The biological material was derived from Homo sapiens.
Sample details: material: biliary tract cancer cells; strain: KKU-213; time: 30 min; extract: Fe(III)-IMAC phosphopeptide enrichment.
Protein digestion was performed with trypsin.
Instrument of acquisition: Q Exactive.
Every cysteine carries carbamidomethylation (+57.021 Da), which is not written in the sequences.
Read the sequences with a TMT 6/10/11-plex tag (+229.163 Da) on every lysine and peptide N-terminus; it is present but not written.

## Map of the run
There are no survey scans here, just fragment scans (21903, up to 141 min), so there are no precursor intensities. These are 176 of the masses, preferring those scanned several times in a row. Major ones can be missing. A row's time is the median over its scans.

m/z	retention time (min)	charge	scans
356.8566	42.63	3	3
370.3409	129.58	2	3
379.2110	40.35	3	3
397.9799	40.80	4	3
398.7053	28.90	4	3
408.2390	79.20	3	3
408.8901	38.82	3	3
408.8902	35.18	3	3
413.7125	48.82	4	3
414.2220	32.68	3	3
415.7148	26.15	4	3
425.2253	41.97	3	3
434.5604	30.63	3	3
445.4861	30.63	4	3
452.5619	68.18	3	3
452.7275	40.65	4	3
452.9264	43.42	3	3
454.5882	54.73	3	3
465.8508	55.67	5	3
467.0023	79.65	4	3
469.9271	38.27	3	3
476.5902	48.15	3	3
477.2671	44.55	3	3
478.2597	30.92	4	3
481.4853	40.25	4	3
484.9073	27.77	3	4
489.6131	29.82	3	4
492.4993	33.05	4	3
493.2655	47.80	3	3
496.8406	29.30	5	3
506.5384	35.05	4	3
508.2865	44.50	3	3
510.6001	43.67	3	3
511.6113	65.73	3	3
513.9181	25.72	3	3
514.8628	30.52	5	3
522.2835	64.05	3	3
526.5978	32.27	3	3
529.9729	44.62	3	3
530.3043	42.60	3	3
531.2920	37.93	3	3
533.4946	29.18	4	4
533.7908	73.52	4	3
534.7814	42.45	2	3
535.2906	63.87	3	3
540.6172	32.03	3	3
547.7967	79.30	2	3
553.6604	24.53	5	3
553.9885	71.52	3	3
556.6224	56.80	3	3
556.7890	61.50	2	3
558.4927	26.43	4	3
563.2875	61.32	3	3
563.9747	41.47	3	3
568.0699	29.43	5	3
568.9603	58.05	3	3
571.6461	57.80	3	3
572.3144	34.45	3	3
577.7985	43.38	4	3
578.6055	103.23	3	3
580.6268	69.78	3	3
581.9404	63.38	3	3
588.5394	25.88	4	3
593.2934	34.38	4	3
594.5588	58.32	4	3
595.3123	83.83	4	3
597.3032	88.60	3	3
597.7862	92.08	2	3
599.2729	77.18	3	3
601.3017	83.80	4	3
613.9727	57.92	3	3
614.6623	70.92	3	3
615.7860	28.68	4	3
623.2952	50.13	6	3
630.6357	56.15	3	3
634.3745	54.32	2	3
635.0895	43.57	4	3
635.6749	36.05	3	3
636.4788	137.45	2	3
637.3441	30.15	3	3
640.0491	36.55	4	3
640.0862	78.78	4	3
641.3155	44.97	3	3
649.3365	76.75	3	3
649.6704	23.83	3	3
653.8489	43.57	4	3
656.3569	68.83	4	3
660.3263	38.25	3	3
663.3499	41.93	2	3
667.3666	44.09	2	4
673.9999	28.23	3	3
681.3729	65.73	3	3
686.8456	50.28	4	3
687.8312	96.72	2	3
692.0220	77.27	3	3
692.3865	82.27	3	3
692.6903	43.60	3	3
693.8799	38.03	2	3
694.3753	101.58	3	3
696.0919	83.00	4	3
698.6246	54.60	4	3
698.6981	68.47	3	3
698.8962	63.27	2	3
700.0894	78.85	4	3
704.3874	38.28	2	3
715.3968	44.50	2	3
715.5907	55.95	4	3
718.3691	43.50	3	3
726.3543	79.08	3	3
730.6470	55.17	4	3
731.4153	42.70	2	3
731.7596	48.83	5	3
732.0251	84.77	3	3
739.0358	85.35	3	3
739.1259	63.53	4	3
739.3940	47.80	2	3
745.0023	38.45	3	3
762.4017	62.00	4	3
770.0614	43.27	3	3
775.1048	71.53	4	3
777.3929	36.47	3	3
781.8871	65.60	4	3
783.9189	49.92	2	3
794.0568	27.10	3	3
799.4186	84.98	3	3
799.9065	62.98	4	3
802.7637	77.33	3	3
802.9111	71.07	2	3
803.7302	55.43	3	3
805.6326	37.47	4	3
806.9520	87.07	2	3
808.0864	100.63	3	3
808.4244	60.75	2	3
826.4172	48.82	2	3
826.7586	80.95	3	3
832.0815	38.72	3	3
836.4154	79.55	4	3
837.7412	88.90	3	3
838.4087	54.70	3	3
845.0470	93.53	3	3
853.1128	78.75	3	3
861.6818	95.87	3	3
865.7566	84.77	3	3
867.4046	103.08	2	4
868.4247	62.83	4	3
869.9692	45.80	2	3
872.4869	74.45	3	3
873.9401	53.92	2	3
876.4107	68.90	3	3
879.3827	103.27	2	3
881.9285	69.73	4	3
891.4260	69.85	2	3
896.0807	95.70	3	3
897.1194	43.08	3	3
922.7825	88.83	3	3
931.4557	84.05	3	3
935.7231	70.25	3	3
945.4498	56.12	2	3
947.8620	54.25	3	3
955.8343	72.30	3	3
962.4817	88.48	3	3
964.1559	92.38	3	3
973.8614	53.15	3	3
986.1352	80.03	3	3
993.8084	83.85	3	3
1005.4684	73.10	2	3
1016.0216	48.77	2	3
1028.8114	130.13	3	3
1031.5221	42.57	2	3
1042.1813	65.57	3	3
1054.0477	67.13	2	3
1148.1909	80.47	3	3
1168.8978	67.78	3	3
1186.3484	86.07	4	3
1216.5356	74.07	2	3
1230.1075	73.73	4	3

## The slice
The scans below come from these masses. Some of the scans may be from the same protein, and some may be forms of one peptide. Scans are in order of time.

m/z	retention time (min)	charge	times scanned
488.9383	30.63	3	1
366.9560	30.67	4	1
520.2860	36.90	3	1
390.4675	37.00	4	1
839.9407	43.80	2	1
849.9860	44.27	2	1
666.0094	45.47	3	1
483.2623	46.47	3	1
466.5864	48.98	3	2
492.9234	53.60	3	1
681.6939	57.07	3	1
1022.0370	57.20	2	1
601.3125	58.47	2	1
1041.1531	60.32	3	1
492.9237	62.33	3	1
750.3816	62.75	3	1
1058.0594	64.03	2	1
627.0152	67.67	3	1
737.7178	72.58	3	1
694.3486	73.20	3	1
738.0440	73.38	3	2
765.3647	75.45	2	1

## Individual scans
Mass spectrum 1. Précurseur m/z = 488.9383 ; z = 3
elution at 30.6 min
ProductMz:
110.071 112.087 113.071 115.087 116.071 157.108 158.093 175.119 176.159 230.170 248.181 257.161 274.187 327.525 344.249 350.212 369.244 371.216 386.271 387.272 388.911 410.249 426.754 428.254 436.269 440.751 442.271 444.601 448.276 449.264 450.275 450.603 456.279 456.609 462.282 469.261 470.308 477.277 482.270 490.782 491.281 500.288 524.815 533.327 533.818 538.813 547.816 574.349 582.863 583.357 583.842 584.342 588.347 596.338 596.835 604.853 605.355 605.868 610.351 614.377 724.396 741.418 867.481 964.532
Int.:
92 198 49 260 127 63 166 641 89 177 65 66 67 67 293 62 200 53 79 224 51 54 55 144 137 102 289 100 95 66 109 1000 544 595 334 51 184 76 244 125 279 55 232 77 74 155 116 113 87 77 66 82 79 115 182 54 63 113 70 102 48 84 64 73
Rank 1: RPSGNRT(ph)LVR
Chance of being right: 99%
Explained peaks: y1 175.119, precursor-H3PO4(3+) iso1 456.609, precursor-H3PO4(3+) 456.279, y9-H3PO4(2+) 491.281, y3 387.272, R-NH3 immonium 112.087, y4-H3PO4 470.308, cleaved tag 230.170, y1-NH3 158.093, b7-H3PO4(2+) 490.782, b6-NH3(2+) 440.751, b5 741.418, b1 386.271, b4-NH3 610.351, y2 274.187, y2-NH3 257.161, b6(2+) 449.264, y1-H2O 157.108, b5(2+) 371.216

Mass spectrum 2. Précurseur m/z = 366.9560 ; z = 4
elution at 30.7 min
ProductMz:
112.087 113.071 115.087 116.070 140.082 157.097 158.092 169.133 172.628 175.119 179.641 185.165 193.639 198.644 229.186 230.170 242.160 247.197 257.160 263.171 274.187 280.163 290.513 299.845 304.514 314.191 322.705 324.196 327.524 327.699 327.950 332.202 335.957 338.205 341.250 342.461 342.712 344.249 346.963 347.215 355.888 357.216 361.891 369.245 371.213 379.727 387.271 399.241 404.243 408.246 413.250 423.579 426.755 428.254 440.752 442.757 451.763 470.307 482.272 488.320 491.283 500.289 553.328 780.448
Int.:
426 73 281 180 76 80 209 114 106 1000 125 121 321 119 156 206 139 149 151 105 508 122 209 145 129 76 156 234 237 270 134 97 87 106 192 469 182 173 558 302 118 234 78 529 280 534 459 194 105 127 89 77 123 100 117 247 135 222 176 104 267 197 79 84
The same neutral mass as scan 1, in a different charge state and at about the same time. The peaks in common include scan 1's b5(2+), y1, y2 and y3.
Rank 1: RPSGNRT(ph)LVR
Chance of being right: 80%
Runners-up: RPS(ph)GNRTLVR, 15%
The peaks do not settle the modification site.
Explained peaks, taking the likeliest candidate: y1 175.119, y2 274.187, precursor-H3PO4(4+) 342.461, y3 387.271, R-NH3 immonium 112.087, b1(2+) 193.639, b5(2+) 371.213, y9-H3PO4(2+) 491.283, y8-H3PO4(2+) 442.757, y4-H3PO4 470.307, y1-NH3 158.092, cleaved tag 230.170, y7-H3PO4(2+) 399.241, precursor-H3PO4(4+) iso1 342.712, y2-NH3 257.160, b6(3+) 299.845, b6-NH3(2+) 440.752, b3-NH3 553.328, b4(2+) 314.191

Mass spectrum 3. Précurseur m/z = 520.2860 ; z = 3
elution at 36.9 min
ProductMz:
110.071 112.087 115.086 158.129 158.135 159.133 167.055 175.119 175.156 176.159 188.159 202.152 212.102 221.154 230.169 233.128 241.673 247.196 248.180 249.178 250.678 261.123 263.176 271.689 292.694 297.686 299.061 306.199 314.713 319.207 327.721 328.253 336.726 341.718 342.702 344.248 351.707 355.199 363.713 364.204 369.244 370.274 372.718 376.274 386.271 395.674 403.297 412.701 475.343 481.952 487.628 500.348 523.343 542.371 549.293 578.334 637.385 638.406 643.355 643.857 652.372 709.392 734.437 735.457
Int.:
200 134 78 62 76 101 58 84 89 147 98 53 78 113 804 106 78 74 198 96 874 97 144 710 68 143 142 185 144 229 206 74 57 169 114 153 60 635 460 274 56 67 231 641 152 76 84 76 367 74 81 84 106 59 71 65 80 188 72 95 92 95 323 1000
Rank 1: RRS(ph)DPYVK
Chance of being right: 95%
Explained peaks: y4 735.457, cleaved tag 230.169, b2(2+) 271.689, y1 376.274, b4-H3PO4(2+) 363.713, y2 475.343, y3 638.406, b3-H3PO4(2+) 306.199, b1 386.271, b2-NH3(2+) 263.176, R-NH3 immonium 112.087, precursor-H3PO4(3+) 487.628, b4(2+) 412.701, b2 542.371

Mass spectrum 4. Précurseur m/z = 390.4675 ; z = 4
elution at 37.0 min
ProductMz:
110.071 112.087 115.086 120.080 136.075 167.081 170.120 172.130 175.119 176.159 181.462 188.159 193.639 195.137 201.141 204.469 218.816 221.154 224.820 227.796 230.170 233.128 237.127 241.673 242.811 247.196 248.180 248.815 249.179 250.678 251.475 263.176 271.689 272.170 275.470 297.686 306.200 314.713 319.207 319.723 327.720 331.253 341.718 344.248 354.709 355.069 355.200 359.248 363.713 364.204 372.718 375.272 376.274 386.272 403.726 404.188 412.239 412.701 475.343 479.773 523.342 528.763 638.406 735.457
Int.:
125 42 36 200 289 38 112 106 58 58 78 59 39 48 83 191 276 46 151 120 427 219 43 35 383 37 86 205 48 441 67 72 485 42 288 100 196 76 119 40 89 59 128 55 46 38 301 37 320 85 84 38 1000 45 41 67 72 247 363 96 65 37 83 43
Same neutral mass as scan 3, in a different charge state and at about the same time. The peaks in common include scan 3's b1, b2(2+), b4(2+), y1, y2, y3 and y4.
Rank 1: RRS(ph)DPYVK
Chance of being right: 99%
Explained peaks: y1 376.274, b2(2+) 271.689, cleaved tag 230.170, y2 475.343, b4-H3PO4(2+) 363.713, Y immonium 136.075, b4(3+) 275.470, b4(2+) 412.701, b3-H3PO4(2+) 306.200, y3 638.406, b2(3+) 181.462, b5-H3PO4(2+) 412.239, b2-NH3(2+) 263.176, b4-NH3(2+) 404.188, b1 386.272, y4 735.457, b3(3+) 237.127, R-NH3 immonium 112.087, b1(2+) 193.639, y1-NH3 359.248

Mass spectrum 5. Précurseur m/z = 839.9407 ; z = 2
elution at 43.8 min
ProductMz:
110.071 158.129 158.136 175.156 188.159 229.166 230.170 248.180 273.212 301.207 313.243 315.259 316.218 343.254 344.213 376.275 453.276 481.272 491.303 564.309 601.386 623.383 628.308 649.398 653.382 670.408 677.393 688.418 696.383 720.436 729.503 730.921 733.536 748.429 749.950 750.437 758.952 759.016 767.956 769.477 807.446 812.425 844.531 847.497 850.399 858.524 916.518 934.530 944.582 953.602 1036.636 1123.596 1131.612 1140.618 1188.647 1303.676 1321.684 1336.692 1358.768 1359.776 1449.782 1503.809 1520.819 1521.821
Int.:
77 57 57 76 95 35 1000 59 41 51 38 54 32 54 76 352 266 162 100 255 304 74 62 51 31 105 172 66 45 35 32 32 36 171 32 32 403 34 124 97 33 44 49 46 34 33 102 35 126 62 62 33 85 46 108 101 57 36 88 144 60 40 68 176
Rank 1: GGHM(ox)IAVS(ph)PQK
Chance of being right: 99%
Explained peaks: cleaved tag 230.170, y1 376.275, y3 601.386, a3 453.276, b4-CH4SO 564.309, b5-CH4SO 677.393, b6-CH4SO 748.429, b3 481.272, y4-H3PO4 670.408, y5-H3PO4 769.477, H immonium 110.071, b2 344.213, b4 628.308, y7-H3PO4 953.602, b7-CH4SO 847.497, b6 812.425, a2 316.218
Likely interfering peptide: IKEDEDDK [z=2] - y2 491.303, y5 850.399, b4 944.582, b6 1188.647, b7 1303.676, y7 1336.692

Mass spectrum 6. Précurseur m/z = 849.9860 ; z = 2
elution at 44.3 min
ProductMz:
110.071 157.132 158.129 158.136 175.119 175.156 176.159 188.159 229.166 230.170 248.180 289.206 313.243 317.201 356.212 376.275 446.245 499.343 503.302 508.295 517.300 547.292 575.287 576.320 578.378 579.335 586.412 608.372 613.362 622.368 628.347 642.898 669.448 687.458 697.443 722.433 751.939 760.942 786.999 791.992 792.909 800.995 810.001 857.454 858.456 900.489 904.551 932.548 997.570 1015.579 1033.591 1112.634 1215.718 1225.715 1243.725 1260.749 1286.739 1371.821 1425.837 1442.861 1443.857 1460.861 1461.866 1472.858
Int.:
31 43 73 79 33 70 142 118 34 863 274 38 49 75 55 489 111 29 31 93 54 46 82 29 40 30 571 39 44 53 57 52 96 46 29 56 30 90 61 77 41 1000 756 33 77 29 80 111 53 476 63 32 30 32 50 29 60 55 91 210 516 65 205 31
Rank 1: SEEKT(ph)PIK
Chance of being right: 99%
Explained peaks: precursor-H3PO4(2+) 800.995, cleaved tag 230.170, y3 586.412, y1 376.275, b5-H3PO4 1015.579, b4 932.548, b2 446.245, y4-H3PO4 669.448, b5-H3PO4(2+) 508.295, b3 575.287, a4 904.551, b1 317.201, y7-H3PO4(2+) 642.898, a3 547.292, b7-H3PO4(2+) 613.362, y6-H3PO4(2+) 578.378, a1 289.206, b6-H3PO4 1112.634, b7-H3PO4 1225.715

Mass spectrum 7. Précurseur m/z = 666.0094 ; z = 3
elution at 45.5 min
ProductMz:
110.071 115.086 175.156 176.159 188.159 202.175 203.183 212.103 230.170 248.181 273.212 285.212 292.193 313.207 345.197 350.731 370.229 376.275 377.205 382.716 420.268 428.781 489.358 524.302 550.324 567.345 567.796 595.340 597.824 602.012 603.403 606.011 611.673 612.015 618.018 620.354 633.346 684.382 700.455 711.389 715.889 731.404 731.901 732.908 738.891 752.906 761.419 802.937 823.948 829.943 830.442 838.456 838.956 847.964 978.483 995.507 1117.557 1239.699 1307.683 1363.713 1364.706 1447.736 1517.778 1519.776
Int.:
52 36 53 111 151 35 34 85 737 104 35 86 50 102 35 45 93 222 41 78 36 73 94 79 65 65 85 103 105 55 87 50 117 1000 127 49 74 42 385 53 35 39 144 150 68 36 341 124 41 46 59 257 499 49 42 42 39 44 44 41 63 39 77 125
Rank 1: M(ox)GPGAAS(ph)GGERPNLK
Chance of being right: 99%
Explained peaks: cleaved tag 230.170, y4 700.455, y14-H3PO4(2+) 761.419, y1 376.275, y13-H3PO4(2+) 732.908, b5-CH4SO 595.340, y2 489.358, b2-CH4SO 370.229, y3 603.403, int(GPG) 212.103, b4-CH4SO 524.302, precursor-H3PO4(3+) 633.346, y5(2+) 428.781, y8(2+) 550.324, y10-H3PO4(2+) 620.354, y4(2+) 350.731, y10-H3PO4 1239.699, y12-H3PO4(2+) 684.382, b1 377.205, y12-H2O 1447.736, y5-NH3(2+) 420.268

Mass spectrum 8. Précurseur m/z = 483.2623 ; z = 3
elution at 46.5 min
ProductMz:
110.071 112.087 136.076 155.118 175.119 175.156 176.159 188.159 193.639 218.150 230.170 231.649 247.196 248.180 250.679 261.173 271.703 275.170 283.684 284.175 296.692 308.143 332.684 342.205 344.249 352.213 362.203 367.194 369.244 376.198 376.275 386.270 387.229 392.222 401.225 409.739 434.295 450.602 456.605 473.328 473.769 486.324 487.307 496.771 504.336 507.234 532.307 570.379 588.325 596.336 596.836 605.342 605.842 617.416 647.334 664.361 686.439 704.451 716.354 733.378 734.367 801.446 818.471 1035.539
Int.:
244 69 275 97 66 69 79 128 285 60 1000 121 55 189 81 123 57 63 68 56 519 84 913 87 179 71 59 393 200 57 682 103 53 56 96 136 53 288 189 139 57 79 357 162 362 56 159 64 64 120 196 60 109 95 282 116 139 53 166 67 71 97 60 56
Rank 1: RYDS(ph)LQK
Chance of being right: 99%
Explained peaks: cleaved tag 230.170, b3(2+) 332.684, y1 376.275, b4-H3PO4(2+) 367.194, y2 504.336, y2-NH3 487.307, precursor-H3PO4(3+) 450.602, b1(2+) 193.639, b3-NH3 647.334, Y immonium 136.076, b2-NH3 532.307, y4-H3PO4 686.439, b3 664.361, b1 386.270, y3 617.416, y2-H2O 486.324, R-NH3 immonium 112.087, b4-H3PO4 733.378, b2(2+) 275.170

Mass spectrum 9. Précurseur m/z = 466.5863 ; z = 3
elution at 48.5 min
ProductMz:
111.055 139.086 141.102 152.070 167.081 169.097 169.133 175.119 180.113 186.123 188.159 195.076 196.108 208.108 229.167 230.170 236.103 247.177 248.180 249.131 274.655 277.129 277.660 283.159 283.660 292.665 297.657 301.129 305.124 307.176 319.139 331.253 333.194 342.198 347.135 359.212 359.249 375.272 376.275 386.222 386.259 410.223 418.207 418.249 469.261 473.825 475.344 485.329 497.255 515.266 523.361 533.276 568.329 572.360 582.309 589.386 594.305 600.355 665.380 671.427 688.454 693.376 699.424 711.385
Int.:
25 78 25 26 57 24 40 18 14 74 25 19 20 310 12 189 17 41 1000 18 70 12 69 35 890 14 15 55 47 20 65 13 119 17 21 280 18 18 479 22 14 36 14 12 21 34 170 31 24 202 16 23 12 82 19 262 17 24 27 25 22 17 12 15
Rank 1: unknown

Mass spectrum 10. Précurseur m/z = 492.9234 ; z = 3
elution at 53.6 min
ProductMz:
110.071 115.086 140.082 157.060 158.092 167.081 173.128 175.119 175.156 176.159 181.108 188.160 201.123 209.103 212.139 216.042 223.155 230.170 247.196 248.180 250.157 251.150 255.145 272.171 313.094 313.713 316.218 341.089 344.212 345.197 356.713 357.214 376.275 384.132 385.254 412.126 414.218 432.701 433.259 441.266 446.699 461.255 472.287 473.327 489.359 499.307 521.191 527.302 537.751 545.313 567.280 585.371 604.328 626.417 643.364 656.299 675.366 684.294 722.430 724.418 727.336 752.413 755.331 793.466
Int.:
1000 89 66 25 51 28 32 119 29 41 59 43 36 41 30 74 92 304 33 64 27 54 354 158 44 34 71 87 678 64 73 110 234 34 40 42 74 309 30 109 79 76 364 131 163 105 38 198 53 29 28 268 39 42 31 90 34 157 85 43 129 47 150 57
Rank 1: NPY(ph)AHISIPR
Chance of being right: 99%
Explained peaks: H immonium 110.071, b1 344.212, y4 472.287, y2-NH3 255.145, cleaved tag 230.170, y5 585.371, y2 272.171, b3 684.294, b4 755.331, a4 727.336, y1 175.119, b2 441.266, int(HI-CO) 223.155, a3 656.299, int(PY(ph)) 341.089, y6 722.430, b5(2+) 446.699, Y(ph) immonium 216.042, a1 316.218, int(AH-CO) 181.108, y7 793.466, int(HI) 251.150, b7-H2O(2+) 537.751, y1-NH3 158.092, int(PY(ph)-CO) 313.094, int(PY(ph)A) 412.126, int(AH) 209.103, y3 385.254, int(IS) 201.123, int(IS-CO) 173.128, y9(2+) 567.280

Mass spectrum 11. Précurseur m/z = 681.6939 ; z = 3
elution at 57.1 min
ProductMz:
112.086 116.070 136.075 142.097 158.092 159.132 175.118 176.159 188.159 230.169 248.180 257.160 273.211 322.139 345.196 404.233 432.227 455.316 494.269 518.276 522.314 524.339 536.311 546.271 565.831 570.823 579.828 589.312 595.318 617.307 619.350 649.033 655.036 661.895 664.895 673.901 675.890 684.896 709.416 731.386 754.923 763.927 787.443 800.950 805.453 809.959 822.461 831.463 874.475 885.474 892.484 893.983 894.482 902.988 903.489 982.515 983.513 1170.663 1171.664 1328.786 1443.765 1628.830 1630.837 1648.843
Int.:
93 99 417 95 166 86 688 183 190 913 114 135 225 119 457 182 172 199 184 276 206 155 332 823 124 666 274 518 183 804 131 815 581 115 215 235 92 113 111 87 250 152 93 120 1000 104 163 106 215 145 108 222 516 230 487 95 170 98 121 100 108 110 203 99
Rank 1: DSNAPKS(ph)PLTGYVR
Chance of being right: 99%
Explained peaks: y7 805.453, cleaved tag 230.169, b3 546.271, precursor-H3PO4(3+) 649.033, b4 617.307, y1 175.118, b7-H3PO4(2+) 570.823, a4 589.312, b1 345.196, Y immonium 136.075, b6(2+) 536.311, a3 518.276, b11-H3PO4(2+) 754.923, y10-H3PO4(2+) 664.895, y8-H3PO4 874.475, int(PK) 455.316, y4 494.269, y5 595.318, a2 404.233, b2 432.227, y1-NH3 158.092, y2-NH3 257.160, b8-H3PO4(2+) 619.350, y13-H3PO4(2+) 800.950, int(TGY) 322.139, y10-H3PO4 1328.786, R-NH3 immonium 112.086, y7-H2O 787.443, b9-H3PO4(2+) 675.890

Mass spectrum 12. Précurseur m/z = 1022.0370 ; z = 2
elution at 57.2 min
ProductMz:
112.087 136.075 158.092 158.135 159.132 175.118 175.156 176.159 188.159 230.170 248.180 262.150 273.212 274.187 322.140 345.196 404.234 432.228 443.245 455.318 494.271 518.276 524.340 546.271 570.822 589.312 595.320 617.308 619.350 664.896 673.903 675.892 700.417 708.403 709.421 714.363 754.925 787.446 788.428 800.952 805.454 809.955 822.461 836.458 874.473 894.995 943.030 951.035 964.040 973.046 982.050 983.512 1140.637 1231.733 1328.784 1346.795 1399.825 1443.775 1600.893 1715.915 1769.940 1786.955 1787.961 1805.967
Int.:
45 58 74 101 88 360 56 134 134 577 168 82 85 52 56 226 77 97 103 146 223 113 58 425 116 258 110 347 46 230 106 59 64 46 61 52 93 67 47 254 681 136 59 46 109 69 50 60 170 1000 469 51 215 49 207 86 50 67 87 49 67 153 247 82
Same neutral mass as scan 11, in a different charge state and at about the same time. Recurring here: that scan's b1, b2, b3, b4, y1, y4, y5 and y7.
Rank 1: DSNAPKS(ph)PLTGYVR
Chance of being right: 99%
Explained peaks: precursor-H3PO4(2+) 973.046, y7 805.454, cleaved tag 230.170, b3 546.271, y1 175.118, b4 617.308, a4 589.312, y13-H3PO4(2+) 800.952, y10-H3PO4(2+) 664.896, b1 345.196, y4 494.271, b7-H3PO4 1140.637, y10-H3PO4 1328.784, int(PK) 455.318, b7-H3PO4(2+) 570.822, a3 518.276, y5 595.320, y8-H3PO4 874.473, b2 432.228, b11-H3PO4(2+) 754.925, y13-H3PO4 1600.893, a2 404.234, y1-NH3 158.092, y7-H2O 787.446, y11-H3PO4(2+) 700.417, b9-H3PO4(2+) 675.892, Y immonium 136.075, int(TGY) 322.140, b5 714.363, y2 274.187, y11-H3PO4 1399.825, y9-H3PO4 1231.733, y7-NH3 788.428, b12-H3PO4(2+) 836.458, y6 708.403, b8-H3PO4(2+) 619.350, R-NH3 immonium 112.087

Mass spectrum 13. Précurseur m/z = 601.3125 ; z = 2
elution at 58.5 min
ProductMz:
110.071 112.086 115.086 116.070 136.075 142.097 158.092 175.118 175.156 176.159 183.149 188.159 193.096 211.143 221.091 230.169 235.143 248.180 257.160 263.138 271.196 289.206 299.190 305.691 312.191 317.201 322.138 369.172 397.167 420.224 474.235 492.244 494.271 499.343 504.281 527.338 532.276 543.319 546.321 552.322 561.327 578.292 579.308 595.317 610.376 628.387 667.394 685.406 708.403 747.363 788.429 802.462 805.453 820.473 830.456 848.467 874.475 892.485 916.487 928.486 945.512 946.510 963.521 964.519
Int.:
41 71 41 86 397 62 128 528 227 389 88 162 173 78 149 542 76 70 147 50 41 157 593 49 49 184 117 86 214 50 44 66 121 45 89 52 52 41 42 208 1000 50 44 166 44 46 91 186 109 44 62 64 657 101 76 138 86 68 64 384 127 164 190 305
Against scan 12, this peptide measures about 841.45 Da lighter. Recurring here: that scan's y1, y4, y5, y6 and y7.
Rank 1: S(ph)PLTGYVR
Chance of being right: 99%
Explained peaks: y7 805.453, cleaved tag 230.169, y1 175.118, Y immonium 136.075, b1 397.167, precursor-H3PO4(2+) 552.322, y5 595.317, y2-NH3 257.160, y1-NH3 158.092, y4 494.271, int(TGY) 322.138, y6 708.403, b5-H3PO4 667.394, a1 369.172, b6-H3PO4 830.456, R-NH3 immonium 112.086, y7-NH3 788.429, int(PLTGY) 532.276, y5-NH3 578.292, y3-NH3 420.224, int(PLT) 312.191, b4-H3PO4 610.376, b5-H2O 747.363, a3 579.308

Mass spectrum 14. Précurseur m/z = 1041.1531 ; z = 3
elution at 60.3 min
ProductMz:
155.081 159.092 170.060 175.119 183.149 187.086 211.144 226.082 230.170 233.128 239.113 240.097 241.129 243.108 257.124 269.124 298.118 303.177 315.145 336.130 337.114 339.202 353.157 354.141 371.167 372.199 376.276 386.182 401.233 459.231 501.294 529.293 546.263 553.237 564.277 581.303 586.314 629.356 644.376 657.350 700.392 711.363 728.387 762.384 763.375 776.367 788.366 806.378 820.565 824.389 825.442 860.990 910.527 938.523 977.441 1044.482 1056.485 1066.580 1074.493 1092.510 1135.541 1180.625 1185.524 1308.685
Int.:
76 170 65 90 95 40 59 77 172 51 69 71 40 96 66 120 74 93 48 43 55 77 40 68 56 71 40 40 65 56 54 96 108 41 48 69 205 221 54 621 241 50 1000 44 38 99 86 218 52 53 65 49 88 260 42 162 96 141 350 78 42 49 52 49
Rank 1: GNQGAAPIQNQQAWQQPGNPYSSS(ph)QR
Chance of being right: 90%
Runners-up: GNQGAAPIQNQQAWQQPGNPYSS(ph)SQR, 5%
The peaks do not settle the modification site.
Explained peaks, taking the likeliest candidate: b6 728.387, b5 657.350, y10-H3PO4 1074.493, b8 938.523, a6 700.392, a5 629.356, y7-H3PO4 806.378, b4 586.314, cleaved tag 230.170, W immonium 159.092, b9 1066.580, int(PGN) 269.124, y5-H3PO4 546.263, b3 529.293, int(NQ) 243.108, int(PI-CO) 183.149, y2 303.177, y1 175.119, a8 910.527, int(PIQ) 339.202, int(PG) 155.081, y3-H3PO4 372.199, int(PIQNQ) 581.303, int(QQ) 257.124, b7 825.442, b2 401.233, int(PI) 211.144, y4-H3PO4 459.231, int(QNQ) 371.167, a3 501.294, b6-NH3 711.363, b10 1180.625, b11 1308.685, int(WQ) 315.145, y9-H3PO4 977.441, int(QAW) 386.182

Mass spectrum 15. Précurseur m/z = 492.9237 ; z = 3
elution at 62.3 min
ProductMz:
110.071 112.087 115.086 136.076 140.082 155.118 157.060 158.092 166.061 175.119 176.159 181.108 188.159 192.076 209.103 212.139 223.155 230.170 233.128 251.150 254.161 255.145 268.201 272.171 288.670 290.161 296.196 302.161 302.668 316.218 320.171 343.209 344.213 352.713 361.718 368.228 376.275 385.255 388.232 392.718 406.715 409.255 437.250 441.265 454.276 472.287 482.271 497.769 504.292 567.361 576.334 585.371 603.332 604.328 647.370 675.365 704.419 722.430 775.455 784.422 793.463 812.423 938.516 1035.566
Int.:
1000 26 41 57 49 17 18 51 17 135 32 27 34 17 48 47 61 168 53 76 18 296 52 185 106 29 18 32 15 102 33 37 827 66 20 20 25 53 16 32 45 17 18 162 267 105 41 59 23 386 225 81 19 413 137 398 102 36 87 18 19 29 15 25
The same precursor as scan 10, but 9 min later. A modification may sit on another residue here, which would move the fragments between the two sites. The peaks in common include scan 10's b1, b2, y1, y2 and y3.
Rank 1: NPYAHIS(ph)IPR
Chance of being right: 99%
Explained peaks: H immonium 110.071, b1 344.213, b3 604.328, b4 675.365, y5-H3PO4 567.361, y2-NH3 255.145, y4-H3PO4 454.276, a3 576.334, y2 272.171, cleaved tag 230.170, b2 441.265, a4 647.370, y1 175.119, a1 316.218, y6-H3PO4 704.419, y7-H3PO4 775.455, int(HI) 251.150, y6-H3PO4(2+) 352.713, int(HI-CO) 223.155, b7-H3PO4(2+) 497.769, Y immonium 136.076, y3 385.255, y1-NH3 158.092, int(AH) 209.103, b5(2+) 406.715, b5 812.423, int(AH-CO) 181.108, R-NH3 immonium 112.087, y9-H3PO4 1035.566, y3-NH3 368.228, y2-H2O 254.161, y7-H3PO4(2+) 388.232, y8-H3PO4 938.516

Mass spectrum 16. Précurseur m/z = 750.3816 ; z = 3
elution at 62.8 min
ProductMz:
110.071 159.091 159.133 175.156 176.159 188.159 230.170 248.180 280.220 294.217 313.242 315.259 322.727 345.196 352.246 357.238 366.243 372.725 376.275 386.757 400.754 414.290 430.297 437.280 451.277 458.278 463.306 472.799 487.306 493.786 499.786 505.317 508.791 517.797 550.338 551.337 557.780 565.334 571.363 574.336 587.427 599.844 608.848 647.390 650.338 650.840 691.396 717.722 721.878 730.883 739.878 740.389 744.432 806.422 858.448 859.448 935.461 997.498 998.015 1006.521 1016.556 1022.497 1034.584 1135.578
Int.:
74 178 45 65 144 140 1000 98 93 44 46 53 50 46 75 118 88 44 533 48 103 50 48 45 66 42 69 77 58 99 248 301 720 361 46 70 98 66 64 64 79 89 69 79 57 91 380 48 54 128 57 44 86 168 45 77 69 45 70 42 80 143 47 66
Rank 1: KGS(ph)STDISEDWEK
Chance of being right: 50%
Runners-up: KGSS(ph)TDISEDWEK, 40%
The peaks do not settle the modification site.
Explained peaks, taking the likeliest candidate: cleaved tag 230.170, b6-H3PO4(2+) 508.791, y1 376.275, y3 691.396, y2 505.317, W immonium 159.091, y4 806.422, y6 1022.497, b10-H3PO4(2+) 730.883, b3-H3PO4(2+) 357.238, b4-H3PO4(2+) 400.754, b6(2+) 557.780, b1 587.427, y5 935.461, b8-H3PO4(2+) 608.848, b5-H3PO4(2+) 451.277, y7 1135.578, b7-H3PO4(2+) 565.334, y2-H2O 487.306, b2(2+) 322.727, precursor-H3PO4(3+) 717.722, b1(2+) 294.217

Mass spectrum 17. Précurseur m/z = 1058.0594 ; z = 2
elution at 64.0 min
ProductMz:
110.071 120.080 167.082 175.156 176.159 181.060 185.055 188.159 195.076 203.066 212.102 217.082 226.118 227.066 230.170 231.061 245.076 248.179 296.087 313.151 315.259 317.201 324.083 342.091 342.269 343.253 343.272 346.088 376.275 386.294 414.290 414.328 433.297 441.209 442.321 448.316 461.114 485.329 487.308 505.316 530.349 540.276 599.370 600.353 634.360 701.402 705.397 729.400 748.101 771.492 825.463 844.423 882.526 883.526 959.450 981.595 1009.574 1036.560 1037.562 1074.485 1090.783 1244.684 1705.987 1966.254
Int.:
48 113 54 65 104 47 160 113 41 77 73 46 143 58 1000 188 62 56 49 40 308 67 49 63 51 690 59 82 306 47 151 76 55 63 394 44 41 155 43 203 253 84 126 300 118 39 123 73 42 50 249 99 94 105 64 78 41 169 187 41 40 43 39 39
Rank 1: IVPQSQVPNPES(ph)PGK
Chance of being right: 90%
Explained peaks: cleaved tag 230.170, b1 343.253, b2 442.321, a1 315.259, y1 376.275, y3 530.349, y6-H3PO4 825.463, y8-H3PO4 iso1 1037.562, y8-H3PO4 1036.560, y4-H3PO4 599.370, b6 iso1 883.526, b6 882.526, int(PQSQV) 540.276, b7 981.595, a2 414.328, int(PQSQ) 441.209, y2 433.297, int(PQS) 313.151

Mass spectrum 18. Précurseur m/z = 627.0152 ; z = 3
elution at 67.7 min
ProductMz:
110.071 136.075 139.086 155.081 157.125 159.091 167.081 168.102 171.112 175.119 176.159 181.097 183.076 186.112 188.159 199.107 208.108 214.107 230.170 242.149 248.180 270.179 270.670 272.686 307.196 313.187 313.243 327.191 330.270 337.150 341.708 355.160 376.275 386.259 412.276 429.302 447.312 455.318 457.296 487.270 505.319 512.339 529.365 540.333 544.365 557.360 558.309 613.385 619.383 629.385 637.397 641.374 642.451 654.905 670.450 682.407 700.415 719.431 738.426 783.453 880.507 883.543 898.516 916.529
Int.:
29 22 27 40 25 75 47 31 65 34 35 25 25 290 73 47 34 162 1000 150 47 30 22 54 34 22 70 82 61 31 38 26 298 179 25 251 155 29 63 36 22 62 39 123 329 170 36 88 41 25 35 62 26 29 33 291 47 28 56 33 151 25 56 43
Rank 1: not identified

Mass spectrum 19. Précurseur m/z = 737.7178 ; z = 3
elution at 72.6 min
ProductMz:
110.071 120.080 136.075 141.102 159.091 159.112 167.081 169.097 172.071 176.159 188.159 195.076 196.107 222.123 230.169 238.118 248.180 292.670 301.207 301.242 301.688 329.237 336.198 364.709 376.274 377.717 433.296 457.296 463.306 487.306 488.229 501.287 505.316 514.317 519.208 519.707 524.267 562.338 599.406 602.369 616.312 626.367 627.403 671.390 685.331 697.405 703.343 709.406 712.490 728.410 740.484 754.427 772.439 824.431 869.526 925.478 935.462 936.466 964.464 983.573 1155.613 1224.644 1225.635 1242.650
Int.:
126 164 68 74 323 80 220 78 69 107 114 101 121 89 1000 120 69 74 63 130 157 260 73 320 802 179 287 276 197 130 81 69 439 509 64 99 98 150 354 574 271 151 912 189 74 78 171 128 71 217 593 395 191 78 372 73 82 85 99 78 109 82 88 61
Rank 1: VQGLLENGDSVTS(ph)PEK
Chance of being right: 98%
Explained peaks: cleaved tag 230.169, b4 627.403, y1 376.274, b5 740.484, y3 602.369, b3 514.317, y2 505.316, b6 869.526, a4 599.406, b2 457.296, b1 329.237, y5-H3PO4 772.439, y4-H3PO4 671.390, y3(2+) 301.688, a1 301.242, y2-H2O 487.306, b9 1155.613, b10-H2O 1224.644, b7 983.573, y4-H3PO4(2+) 336.198, a5 712.490, int(NG) 172.071, b10 1242.650

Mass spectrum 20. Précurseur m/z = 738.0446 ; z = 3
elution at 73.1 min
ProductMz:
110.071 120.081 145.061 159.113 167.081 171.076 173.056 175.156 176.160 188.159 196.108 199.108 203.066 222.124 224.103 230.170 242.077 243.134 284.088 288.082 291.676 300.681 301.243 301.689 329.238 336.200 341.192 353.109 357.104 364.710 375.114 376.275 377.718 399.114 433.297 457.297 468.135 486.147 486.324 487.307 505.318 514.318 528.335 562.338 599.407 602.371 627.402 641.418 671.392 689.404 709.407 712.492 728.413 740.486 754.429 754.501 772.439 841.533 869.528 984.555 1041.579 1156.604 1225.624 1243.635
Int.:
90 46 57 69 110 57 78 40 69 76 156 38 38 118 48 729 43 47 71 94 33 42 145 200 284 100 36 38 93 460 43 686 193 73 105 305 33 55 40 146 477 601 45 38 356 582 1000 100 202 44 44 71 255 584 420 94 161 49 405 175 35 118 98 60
Relative to scan 19, the neutral mass is about 0.98 Da heavier. Shared peaks include scan 19's b3, b4, b5, b6, y1, y2, y3 and y3(2+). Moved by the same mass: that scan's b7 to 984.555, b9 to 1156.604.
Rank 1: VQGLLEN(deam)GDS(ph)VTSPEK
Chance of being right: 90%
Explained peaks: b4 627.402, cleaved tag 230.170, y1 376.275, b3 514.318, b5 740.486, y3 602.371, y2 505.318, b6 869.528, a4 599.407, b2 457.297, b1 329.238, y4-H2O 671.392, y3(2+) 301.689, b7 984.555, y5-H2O 772.439, y2-H2O 487.307, a1 301.243, b9 1156.604, y4-H2O(2+) 336.200, b10-H3PO4 1225.624, int(N(deam)GD) 288.082, int(N(deam)G) 173.056, a5 712.492, int(N(deam)G-CO) 145.061, a6 841.533, int(LE) 243.134, y4 689.404, a3 486.324, b8 1041.579

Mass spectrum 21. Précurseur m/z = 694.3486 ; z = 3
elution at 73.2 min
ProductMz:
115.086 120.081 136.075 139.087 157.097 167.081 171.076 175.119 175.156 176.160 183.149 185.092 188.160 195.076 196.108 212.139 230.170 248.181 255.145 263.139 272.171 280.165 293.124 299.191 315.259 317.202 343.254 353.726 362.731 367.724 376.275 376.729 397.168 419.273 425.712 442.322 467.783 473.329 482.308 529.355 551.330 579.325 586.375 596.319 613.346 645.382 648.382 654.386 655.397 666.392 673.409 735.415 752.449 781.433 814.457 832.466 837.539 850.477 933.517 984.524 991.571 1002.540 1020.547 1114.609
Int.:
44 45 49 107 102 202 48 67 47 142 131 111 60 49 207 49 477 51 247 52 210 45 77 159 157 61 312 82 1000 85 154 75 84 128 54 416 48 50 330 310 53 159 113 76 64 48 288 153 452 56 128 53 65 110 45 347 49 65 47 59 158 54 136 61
Rank 1: IVSGS(ph)PISTPSPS(ph)PLPR
Chance of being right: 40%
Runners-up: IVSGS(ph)PIST(ph)PSPSPLPR, 25%; IVSGS(ph)PISTPS(ph)PSPLPR, 25%
The peaks do not settle the modification site.
Explained peaks, taking the likeliest candidate: cleaved tag 230.170, b5-H3PO4 655.397, b2 442.322, y8-H3PO4 832.466, y4 482.308, b1 343.254, b3 529.355, y6-H3PO4 648.382, y2-NH3 255.145, y2 272.171, int(PS-H2O) 167.081, a1 315.259, y10-H3PO4 1020.547, b4 586.375, int(PS) 185.092, int(PS-CO) 157.097, y1 175.119, b6-H3PO4 752.449, y7-H3PO4 735.415, y5-H3PO4 551.330, y9-H3PO4 933.517

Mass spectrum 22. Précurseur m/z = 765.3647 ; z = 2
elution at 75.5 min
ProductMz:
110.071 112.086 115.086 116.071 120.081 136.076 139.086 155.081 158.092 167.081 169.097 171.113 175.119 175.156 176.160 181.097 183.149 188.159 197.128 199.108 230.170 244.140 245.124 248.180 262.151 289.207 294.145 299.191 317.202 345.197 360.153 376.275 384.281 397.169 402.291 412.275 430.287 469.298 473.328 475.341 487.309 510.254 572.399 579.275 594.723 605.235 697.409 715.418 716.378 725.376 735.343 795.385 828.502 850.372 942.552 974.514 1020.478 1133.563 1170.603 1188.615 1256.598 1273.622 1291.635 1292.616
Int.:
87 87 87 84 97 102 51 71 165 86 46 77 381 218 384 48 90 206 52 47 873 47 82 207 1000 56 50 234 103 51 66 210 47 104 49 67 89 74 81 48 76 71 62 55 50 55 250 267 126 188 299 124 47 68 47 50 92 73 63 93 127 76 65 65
Rank 1: S(ph)LGLDINMDSR
Chance of being right: 99%
Explained peaks: y2 262.151, cleaved tag 230.170, y1 175.119, y6 735.343, b5-H3PO4 697.409, y1-NH3 158.092, precursor-H3PO4(2+) 716.378, b5 795.385, b1 397.169, y9 1020.478, R-NH3 immonium 112.086, y2-NH3 245.124, b3-H3PO4 469.298, y10 1133.563, b2 510.254, y7 850.372, b2-H3PO4 412.275, y3-NH3 360.153, b9-H3PO4 1170.603, y5-NH3 605.235, y2-H2O 244.140

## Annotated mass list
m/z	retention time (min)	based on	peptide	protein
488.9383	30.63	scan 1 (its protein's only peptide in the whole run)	RPSGNRT(ph)LVR	ANO1 (rests on one peptide)
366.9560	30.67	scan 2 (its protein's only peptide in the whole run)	RPSGNRT(ph)LVR (site uncertain)	ANO1 (rests on one peptide)
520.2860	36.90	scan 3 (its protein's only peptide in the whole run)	RRS(ph)DPYVK	SYTL1 (rests on one peptide)
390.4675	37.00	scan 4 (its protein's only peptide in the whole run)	RRS(ph)DPYVK	SYTL1 (rests on one peptide)
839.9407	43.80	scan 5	GGHM(ox)IAVS(ph)PQK	YEATS2
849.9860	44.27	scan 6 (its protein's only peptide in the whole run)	SEEKT(ph)PIK	STAU1 (rests on one peptide)
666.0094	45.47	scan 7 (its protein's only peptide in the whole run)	M(ox)GPGAAS(ph)GGERPNLK	RAB1B (or a close relative) (rests on one peptide)
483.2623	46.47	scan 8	RYDS(ph)LQK	CEP85
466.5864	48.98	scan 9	not assigned	-
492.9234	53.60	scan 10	NPY(ph)AHISIPR	CYSRT1
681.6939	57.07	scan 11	DSNAPKS(ph)PLTGYVR	HMG20A
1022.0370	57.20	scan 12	DSNAPKS(ph)PLTGYVR	HMG20A
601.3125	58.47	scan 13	S(ph)PLTGYVR	HMG20A
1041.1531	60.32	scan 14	GNQGAAPIQNQQAWQQPGNPYSSS(ph)QR (site uncertain)	CYSRT1
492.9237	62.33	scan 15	NPYAHIS(ph)IPR	CYSRT1
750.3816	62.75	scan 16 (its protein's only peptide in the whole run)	KGS(ph)STDISEDWEK (site uncertain)	BSDC1 (rests on one peptide)
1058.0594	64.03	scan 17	IVPQSQVPNPES(ph)PGK	YEATS2
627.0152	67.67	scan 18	not assigned	-
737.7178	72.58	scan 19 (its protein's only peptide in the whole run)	VQGLLENGDSVTS(ph)PEK	KDM5C (rests on one peptide)
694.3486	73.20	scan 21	IVSGS(ph)PISTPSPS(ph)PLPR (site uncertain)	YEATS2
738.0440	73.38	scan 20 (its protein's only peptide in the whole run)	VQGLLEN(deam)GDS(ph)VTSPEK	KDM5C (rests on one peptide)
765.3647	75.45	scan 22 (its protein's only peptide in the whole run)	S(ph)LGLDINMDSR	CENPN (rests on one peptide)

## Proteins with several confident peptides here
- Scans 5, 17 and 21: 3 peptides of YEATS domain-containing protein 2 (YEATS2, Q9ULM3). These scans cover residues 436-450, 461-477 and 620-630 of its 1422 residues.
- Scans 10, 14 and 15: 2 peptides of Cysteine-rich tail protein 1 (CYSRT1, A8MQ03). These scans cover residues 10-19 and 71-96 of its 144 residues.
- Scans 11, 12 and 13: 2 peptides of High mobility group protein 20A (HMG20A, Q9NP66). These scans cover residues 99-112 of its 347 residues.